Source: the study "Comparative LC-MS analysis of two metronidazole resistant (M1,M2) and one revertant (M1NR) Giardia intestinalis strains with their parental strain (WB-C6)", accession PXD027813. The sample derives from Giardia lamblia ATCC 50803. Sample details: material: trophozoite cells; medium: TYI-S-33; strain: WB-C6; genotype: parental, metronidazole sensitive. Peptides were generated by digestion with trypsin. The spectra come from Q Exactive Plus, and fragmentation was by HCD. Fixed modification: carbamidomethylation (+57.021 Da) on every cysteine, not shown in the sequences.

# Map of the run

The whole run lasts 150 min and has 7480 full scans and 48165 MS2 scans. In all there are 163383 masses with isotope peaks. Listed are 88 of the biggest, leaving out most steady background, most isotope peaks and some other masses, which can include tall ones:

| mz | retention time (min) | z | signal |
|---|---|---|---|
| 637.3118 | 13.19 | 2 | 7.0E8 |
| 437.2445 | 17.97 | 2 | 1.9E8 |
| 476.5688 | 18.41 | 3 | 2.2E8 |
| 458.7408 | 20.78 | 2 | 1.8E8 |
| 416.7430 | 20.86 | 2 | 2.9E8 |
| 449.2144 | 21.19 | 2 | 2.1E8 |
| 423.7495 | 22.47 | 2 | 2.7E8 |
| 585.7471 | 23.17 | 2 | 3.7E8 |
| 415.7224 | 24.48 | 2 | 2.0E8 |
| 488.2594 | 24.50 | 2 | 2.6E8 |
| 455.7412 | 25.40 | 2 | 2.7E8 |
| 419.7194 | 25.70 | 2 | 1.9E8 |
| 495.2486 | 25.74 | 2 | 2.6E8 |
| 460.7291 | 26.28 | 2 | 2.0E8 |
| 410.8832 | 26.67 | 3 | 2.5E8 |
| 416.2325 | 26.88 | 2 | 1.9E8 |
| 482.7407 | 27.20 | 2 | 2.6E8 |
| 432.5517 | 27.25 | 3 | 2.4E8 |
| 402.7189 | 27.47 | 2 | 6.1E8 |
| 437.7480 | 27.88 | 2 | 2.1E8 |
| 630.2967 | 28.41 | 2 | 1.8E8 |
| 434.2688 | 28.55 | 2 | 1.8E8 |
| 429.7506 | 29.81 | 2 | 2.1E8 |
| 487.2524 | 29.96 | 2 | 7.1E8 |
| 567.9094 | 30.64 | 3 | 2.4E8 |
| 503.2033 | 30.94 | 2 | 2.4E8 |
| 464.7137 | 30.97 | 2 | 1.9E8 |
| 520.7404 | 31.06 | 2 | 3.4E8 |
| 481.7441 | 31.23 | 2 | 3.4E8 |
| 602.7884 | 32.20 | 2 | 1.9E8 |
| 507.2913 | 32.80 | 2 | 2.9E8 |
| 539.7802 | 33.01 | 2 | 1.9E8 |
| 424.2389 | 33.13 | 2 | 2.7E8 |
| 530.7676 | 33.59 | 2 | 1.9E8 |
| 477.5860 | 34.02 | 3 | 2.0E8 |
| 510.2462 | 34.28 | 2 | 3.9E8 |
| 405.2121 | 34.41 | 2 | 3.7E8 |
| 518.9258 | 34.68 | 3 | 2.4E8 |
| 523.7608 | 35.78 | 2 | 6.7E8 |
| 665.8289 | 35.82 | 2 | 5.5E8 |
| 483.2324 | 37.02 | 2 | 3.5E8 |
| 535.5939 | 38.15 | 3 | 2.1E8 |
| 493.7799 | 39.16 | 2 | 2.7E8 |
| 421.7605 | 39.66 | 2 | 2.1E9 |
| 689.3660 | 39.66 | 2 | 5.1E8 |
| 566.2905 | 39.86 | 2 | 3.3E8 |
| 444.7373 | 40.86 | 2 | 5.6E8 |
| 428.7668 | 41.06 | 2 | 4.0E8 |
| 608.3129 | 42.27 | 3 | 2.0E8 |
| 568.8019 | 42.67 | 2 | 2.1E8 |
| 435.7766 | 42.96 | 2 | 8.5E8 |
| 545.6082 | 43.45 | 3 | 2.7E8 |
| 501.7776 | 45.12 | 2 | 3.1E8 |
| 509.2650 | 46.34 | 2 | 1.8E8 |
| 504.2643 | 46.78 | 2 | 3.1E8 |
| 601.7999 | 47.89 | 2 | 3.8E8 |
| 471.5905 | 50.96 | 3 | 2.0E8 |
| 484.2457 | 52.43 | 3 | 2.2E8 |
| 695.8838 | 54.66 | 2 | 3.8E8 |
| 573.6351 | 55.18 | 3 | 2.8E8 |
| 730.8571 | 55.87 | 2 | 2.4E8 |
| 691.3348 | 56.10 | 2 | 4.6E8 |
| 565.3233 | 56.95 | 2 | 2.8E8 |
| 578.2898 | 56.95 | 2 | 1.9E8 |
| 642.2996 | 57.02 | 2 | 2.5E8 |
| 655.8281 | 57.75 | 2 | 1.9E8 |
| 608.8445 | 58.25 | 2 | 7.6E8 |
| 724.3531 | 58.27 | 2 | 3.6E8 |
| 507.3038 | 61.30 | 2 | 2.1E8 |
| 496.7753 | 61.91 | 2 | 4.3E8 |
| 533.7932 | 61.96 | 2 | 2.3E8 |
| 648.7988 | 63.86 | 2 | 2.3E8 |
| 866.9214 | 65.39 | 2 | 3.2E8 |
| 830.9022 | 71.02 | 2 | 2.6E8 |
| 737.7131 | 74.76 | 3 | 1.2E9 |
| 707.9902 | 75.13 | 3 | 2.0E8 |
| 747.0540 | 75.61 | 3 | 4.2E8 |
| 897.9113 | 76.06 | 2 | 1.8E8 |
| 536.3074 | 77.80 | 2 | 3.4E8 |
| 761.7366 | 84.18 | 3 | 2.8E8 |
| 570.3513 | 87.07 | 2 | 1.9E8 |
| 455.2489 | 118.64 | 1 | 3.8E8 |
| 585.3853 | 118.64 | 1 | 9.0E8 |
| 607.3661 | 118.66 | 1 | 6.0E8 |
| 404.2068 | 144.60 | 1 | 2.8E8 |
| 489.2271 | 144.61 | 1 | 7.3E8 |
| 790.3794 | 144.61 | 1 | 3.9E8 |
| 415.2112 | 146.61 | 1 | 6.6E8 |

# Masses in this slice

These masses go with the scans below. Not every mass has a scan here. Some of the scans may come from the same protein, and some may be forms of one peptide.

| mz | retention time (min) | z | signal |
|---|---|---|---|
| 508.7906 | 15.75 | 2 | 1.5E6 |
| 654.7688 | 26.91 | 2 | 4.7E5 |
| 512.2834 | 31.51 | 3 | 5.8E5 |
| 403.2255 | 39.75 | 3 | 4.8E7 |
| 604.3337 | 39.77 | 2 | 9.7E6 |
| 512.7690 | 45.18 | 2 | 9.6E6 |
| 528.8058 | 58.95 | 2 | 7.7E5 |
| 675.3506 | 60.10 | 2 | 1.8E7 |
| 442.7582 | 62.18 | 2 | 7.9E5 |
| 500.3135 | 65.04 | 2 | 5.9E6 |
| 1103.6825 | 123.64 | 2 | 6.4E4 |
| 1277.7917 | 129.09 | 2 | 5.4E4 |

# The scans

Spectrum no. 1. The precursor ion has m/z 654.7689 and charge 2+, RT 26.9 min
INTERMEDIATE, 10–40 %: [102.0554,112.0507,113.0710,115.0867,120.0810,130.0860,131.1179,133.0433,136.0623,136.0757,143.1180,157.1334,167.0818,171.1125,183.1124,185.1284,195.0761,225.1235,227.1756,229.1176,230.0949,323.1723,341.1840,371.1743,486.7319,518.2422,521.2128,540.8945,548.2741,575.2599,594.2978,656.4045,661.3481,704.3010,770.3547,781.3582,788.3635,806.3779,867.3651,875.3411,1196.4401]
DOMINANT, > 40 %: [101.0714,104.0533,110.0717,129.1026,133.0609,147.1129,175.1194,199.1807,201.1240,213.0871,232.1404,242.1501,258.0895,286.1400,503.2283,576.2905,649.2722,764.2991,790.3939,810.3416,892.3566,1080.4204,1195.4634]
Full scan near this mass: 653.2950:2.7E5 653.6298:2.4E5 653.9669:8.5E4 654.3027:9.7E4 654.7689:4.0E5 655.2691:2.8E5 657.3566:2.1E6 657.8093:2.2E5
Proposed sequence: IDGMQDQCEGR
Confidence in the match: almost certain
Other candidates: none
Explained peaks: 101.07 = immonium Q | 102.06 = immonium E | 104.05 = immonium M | 133.04 = immonium C(cam) | 175.12 = y1 | 201.12 = a2 | 229.12 = b2 | 232.14 = y2 | 286.14 = b3 | 521.21 = y4 | 649.27 = y5 | 764.30 = y6 | 892.36 = y7 | 1080.42 = y9

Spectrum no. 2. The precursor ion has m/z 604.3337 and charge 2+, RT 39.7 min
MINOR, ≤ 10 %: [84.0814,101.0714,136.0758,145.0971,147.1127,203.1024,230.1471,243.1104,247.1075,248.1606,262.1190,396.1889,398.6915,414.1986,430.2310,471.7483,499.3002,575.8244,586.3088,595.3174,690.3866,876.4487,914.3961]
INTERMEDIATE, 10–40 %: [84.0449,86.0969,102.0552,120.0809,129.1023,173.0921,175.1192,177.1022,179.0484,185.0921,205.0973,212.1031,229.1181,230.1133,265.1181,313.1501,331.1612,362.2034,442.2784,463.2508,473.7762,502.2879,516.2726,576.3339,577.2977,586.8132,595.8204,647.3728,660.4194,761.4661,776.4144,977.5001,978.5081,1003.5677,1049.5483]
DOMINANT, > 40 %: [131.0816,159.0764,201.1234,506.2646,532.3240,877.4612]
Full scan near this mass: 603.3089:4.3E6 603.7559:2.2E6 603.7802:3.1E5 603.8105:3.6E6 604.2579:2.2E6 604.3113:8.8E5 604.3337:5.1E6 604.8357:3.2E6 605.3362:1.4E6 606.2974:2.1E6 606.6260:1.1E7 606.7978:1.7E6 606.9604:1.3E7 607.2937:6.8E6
Proposed sequence: GFGGQTKPIFR
Confidence in the match: almost certain
Other candidates: none
Explained peaks: 84.04 = immonium Q-NH3 | 84.08 = immonium K-NH3 | 86.10 = immonium L/I | 101.07 = immonium Q | 120.08 = immonium F | 175.12 = y1 | 177.10 = a2 | 205.10 = b2 | 243.11 = internal GGQ | 262.12 = b3 | 473.78 = y8++ | 502.29 = y9++ | 532.32 = y4 | 575.82 = y10++ | 595.82 = p-NH3++ | 660.42 = y5 | 761.47 = y6 | 1003.57 = y9

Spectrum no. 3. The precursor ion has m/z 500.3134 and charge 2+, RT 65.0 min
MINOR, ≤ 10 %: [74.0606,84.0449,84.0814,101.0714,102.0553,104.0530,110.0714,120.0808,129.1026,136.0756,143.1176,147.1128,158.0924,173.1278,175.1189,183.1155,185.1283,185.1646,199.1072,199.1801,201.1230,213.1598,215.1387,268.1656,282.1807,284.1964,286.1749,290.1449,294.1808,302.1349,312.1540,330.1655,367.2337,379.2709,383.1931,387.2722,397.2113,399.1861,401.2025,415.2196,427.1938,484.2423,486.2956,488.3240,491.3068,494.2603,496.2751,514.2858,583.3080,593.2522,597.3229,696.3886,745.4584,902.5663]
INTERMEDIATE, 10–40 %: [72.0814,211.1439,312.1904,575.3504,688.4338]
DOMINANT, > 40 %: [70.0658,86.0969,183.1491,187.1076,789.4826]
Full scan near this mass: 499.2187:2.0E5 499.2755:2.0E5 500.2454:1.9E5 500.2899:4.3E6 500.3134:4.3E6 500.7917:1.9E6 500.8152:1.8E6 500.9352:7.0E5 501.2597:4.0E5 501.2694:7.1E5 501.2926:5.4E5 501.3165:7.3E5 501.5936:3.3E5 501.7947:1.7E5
Proposed sequence: PITISTVLR
Confidence in the match: almost certain
Other candidates: none
Explained peaks: 70.07 = immonium P | 72.08 = immonium V | 74.06 = immonium T | 86.10 = immonium L/I | 158.09 = y1-NH3 | 173.13 = internal IS-CO | 175.12 = y1 | 183.15 = a2 | 185.16 = internal VL-CO | 201.12 = internal IS | 211.14 = b2 | 213.16 = internal VL | 215.14 = internal IT | 284.20 = a3 | 294.18 = b3-H2O | 312.19 = b3 | 387.27 = y3 | 488.32 = y4 | 491.31 = p-H2O++ | 575.35 = y5 | 688.43 = y6 | 789.48 = y7 | 902.57 = y8

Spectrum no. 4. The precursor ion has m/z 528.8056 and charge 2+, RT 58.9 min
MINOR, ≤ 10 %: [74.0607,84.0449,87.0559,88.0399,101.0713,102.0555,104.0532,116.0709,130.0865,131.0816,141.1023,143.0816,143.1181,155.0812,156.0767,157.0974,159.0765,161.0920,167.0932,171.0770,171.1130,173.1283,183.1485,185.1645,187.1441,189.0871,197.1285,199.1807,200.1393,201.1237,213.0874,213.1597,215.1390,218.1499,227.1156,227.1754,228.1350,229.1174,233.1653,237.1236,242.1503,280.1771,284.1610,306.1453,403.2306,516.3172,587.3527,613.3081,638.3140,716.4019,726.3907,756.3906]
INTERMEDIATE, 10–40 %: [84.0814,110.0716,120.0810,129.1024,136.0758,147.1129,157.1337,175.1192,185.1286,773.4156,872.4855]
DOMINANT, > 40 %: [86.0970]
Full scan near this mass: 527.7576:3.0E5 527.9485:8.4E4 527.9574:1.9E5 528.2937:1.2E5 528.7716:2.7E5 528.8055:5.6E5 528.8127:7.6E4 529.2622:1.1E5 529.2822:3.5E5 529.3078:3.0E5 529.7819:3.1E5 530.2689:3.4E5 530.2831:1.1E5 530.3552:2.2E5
Proposed sequence: ALVGEAIIDR
Confidence in the match: almost certain
Other candidates: none
Explained peaks: 84.04 = immonium E-H2O | 86.10 = immonium L/I | 88.04 = immonium D | 102.06 = immonium E | 129.10 = internal VG-CO | 157.10 = internal VG | 157.13 = a2 | 175.12 = y1 | 185.13 = b2 | 185.16 = internal LV-CO | 199.18 = internal II-CO | 201.12 = internal ID-CO | 213.16 = internal LV | 227.18 = internal II | 229.12 = internal ID | 403.23 = y3 | 516.32 = y4 | 587.35 = y5 | 716.40 = y6 | 756.39 = y7-NH3 | 773.42 = y7 | 872.49 = y8

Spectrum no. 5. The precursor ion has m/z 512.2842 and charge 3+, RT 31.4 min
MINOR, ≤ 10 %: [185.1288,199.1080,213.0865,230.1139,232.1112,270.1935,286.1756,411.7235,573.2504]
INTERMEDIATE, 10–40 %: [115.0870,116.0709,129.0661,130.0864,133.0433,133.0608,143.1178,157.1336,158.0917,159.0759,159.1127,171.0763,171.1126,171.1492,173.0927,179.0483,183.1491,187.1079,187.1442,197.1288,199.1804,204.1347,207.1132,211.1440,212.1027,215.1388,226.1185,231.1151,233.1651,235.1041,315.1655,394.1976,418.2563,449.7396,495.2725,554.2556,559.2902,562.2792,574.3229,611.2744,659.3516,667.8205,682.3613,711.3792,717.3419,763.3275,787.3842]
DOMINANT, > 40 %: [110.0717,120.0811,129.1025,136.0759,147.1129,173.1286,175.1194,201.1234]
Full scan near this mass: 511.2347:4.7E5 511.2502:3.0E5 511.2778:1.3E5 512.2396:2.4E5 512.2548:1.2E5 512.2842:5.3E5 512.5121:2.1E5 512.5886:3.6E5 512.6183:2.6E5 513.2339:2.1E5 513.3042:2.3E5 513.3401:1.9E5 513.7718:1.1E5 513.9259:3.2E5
Proposed sequence: RLPINETHLENAK
Confidence in the match: highly likely
Other candidates: none
Explained peaks: 110.07 = immonium H | 129.10 = y1-H2O | 130.09 = y1-NH3 | 147.11 = y1 | 175.12 = b3-H2O++ | 201.12 = y2-NH3 | 270.19 = b2 | 315.17 = y3-NH3 | 574.32 = y5 | 659.35 = b11++ | 711.38 = y6

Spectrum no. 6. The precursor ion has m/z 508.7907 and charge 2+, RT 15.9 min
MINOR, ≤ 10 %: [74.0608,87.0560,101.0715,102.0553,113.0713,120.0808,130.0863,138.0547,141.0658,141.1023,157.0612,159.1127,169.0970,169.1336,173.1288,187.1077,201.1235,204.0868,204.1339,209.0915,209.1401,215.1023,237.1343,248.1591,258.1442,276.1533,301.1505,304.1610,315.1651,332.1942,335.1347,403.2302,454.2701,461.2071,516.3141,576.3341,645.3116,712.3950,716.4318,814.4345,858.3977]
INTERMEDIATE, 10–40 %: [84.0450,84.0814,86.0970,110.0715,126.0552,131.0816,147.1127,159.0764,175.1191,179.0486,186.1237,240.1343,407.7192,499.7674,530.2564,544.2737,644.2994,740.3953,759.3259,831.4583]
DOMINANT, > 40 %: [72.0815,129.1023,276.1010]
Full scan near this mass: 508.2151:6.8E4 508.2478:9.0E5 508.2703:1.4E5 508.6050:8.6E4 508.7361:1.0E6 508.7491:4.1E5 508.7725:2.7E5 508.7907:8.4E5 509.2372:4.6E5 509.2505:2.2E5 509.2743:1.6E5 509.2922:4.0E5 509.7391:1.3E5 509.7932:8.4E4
Proposed sequence: GKDSLLAQGK
Confidence in the match: almost certain
Other candidates: none
Explained peaks: 84.05 = immonium Q-NH3 | 84.08 = immonium K-NH3 | 86.10 = immonium L/I | 101.07 = immonium Q | 129.10 = y1-H2O | 130.09 = y1-NH3 | 147.11 = y1 | 169.10 = b2-NH3 | 186.12 = b2 | 187.11 = y2-NH3 | 204.13 = y2 | 301.15 = b3 | 315.17 = y3-NH3 | 332.19 = y3 | 403.23 = y4 | 407.72 = y8-NH3++ | 516.31 = y5 | 716.43 = y7 | 814.43 = y8-NH3 | 831.46 = y8

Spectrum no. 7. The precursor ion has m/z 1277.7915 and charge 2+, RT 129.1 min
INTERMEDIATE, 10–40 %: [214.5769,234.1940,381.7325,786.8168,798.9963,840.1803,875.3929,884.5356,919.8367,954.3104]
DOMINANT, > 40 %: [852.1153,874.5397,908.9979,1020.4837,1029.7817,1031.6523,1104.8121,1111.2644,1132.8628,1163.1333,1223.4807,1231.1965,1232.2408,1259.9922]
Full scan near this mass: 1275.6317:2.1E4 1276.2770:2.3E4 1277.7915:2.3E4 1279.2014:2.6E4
Proposed sequence: unidentified

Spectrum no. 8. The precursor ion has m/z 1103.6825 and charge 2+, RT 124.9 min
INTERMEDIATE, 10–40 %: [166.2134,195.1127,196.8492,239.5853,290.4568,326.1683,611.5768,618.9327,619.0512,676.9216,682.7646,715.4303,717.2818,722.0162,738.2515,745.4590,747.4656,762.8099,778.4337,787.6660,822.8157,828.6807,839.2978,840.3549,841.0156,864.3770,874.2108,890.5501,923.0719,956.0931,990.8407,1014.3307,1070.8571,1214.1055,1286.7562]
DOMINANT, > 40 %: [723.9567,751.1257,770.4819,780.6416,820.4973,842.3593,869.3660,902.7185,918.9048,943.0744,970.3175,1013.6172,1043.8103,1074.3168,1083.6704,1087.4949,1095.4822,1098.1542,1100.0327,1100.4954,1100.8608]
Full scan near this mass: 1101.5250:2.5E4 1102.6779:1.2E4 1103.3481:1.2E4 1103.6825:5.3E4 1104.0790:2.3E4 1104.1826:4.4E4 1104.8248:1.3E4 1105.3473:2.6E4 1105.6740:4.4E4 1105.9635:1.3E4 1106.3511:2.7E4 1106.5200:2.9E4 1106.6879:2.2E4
Proposed sequence: unknown

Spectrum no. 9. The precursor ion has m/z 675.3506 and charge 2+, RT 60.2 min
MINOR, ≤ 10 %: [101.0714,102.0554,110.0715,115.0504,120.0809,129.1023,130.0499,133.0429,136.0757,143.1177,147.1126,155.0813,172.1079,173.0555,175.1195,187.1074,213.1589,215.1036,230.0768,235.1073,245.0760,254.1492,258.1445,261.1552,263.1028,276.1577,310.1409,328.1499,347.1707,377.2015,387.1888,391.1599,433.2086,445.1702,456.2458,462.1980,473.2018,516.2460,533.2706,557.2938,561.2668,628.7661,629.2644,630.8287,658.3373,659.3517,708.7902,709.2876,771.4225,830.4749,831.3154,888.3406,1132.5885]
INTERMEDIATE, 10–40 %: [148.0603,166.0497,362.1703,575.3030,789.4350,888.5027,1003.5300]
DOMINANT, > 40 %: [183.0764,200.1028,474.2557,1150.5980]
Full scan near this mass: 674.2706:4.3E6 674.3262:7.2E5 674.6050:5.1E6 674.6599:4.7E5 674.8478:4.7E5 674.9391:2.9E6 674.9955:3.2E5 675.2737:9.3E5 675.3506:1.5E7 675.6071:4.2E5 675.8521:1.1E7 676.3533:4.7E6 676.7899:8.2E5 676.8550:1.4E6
Proposed sequence: AQFDVLTTPTEK
Confidence in the match: almost certain
Other candidates: none
Explained peaks: 101.07 = immonium Q | 102.06 = immonium E | 120.08 = immonium F | 129.10 = y1-H2O | 147.11 = y1 | 172.11 = a2 | 183.08 = b2-NH3 | 187.11 = internal DV-CO | 200.10 = b2 | 213.16 = internal VL | 215.10 = internal DV | 235.11 = internal FD-CO | 258.14 = y2-H2O | 263.10 = internal FD | 276.16 = y2 | 310.14 = internal PTE-H2O | 328.15 = internal PTE | 347.17 = b3 | 362.17 = internal FDV | 377.20 = y3 | 391.16 = internal QFD | 445.17 = b4-NH3 | 456.25 = y4-H2O | 462.20 = b4 | 474.26 = y4 | 533.27 = a5 | 557.29 = y5-H2O | 561.27 = b5 | 575.30 = y5 | 630.83 = y11-H2O++ | 658.34 = y6-H2O | 771.42 = y7-H2O | 789.44 = y7 | 888.50 = y8 | 1003.53 = y9 | 1132.59 = y10-H2O | 1150.60 = y10

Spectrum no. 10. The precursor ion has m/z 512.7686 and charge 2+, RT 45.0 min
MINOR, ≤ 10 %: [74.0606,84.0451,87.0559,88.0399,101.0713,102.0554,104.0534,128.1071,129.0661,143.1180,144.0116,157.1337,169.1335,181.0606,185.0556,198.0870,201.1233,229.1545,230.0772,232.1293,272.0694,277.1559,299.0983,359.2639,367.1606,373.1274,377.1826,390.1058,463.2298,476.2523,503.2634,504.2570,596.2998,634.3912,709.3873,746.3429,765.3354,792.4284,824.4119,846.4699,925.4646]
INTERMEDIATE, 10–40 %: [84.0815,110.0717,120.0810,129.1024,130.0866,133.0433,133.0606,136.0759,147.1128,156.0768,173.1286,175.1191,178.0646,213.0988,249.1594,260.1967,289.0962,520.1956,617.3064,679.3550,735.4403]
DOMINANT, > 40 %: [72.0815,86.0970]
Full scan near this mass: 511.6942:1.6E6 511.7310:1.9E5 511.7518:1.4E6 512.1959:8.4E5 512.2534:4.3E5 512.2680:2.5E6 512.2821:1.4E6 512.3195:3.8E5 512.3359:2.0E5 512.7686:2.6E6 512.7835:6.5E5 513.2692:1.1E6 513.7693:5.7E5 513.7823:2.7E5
Proposed sequence: CQTFQVLK at M+1
Confidence in the match: almost certain
Other candidates: none
Explained peaks: 72.08 = immonium V | 74.06 = immonium T | 84.05 = immonium Q-NH3 | 84.08 = immonium K-NH3 | 86.10 = immonium L/I | 101.07 = immonium Q | 120.08 = immonium F | 129.10 = y1-H2O | 130.09 = y1-NH3 | 133.04 = a1 | 147.11 = y1 | 260.20 = y2 | 272.07 = b2-NH3 | 289.10 = b2 | 359.26 = y3 | 377.18 = internal QTF | 476.25 = internal TFQV | 503.26 = p-H2O++ | 634.39 = y5 | 735.44 = y6 | 846.47 = y7-NH3

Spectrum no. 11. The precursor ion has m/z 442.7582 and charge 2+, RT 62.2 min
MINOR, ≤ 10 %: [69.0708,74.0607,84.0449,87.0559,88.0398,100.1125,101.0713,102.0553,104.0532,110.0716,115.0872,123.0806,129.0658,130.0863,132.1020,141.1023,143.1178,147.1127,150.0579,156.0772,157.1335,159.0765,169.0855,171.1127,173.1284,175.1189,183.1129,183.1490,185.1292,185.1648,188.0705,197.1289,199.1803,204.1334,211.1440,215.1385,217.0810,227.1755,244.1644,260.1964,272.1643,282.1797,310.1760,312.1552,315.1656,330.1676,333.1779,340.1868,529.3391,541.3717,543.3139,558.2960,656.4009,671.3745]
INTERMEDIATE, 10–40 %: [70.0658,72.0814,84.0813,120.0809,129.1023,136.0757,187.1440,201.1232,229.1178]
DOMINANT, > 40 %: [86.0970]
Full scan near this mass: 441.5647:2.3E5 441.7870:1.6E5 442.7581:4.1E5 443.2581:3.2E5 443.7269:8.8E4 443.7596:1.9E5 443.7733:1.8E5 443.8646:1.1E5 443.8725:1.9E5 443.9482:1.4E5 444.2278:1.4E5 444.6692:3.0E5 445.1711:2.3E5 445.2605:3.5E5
Proposed sequence: DLLPLEGK
Confidence in the match: highly likely
Other candidates: none
Explained peaks: 70.07 = immonium P | 84.04 = immonium E-H2O | 84.08 = immonium K-NH3 | 86.10 = immonium L/I | 88.04 = a1 | 102.06 = immonium E | 129.10 = y1-H2O | 130.09 = y1-NH3 | 147.11 = y1 | 183.15 = internal LP-CO | 199.18 = internal LL-CO | 201.12 = a2 | 204.13 = y2 | 211.14 = internal LP | 227.18 = internal LL | 229.12 = b2 | 272.16 = y5++ | 315.17 = y3-H2O | 333.18 = y3 | 340.19 = internal PLE | 543.31 = y5 | 656.40 = y6

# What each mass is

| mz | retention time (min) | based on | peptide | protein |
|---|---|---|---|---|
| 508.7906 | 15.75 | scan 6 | GKDSLLAQGK | Ribosomal protein L44 (A8BQU8) |
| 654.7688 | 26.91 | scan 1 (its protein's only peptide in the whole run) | IDGMQDQCEGR | Uncharacterized protein (A0A644EZE9) (rests on one peptide) |
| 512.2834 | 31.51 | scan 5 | RLPINETHLENAK | Uncharacterized protein (A8B2R4) |
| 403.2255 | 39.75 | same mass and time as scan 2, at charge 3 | GFGGQTKPIFR | Ribosomal protein L44 (A8BQU8) |
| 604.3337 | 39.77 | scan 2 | GFGGQTKPIFR | Ribosomal protein L44 (A8BQU8) |
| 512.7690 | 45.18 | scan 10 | CQTFQVLK at M+1 | Ribosomal protein L44 (A8BQU8) |
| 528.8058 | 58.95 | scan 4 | ALVGEAIIDR | Uncharacterized protein (A8B2R4) |
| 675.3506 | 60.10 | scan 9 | AQFDVLTTPTEK | Malate dehydrogenase (A8BE38) |
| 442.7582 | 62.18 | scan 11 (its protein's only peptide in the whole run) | DLLPLEGK | Kinase, NEK (A8BUX7) (rests on one peptide) |
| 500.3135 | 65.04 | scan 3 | PITISTVLR | Malate dehydrogenase (A8BE38) |
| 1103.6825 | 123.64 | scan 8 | no label | - |
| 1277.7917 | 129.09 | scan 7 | no label | - |

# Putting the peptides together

- Scans 2, 6 and 10: 3 peptides of Ribosomal protein L44 (GL50803_009810, A8BQU8). These scans cover residues 29-38, 47-57 and 77-84 of its 106 residues.
- Scans 3 and 9: 2 peptides of Malate dehydrogenase (GL50803_0014285, A8BE38). These scans cover residues 2-10 and 50-61 of its 557 residues.
- Scans 4 and 5: 2 peptides of Uncharacterized protein (GL50803_0015515, A8B2R4). These scans cover residues 127-136 and 248-260 of its 963 residues.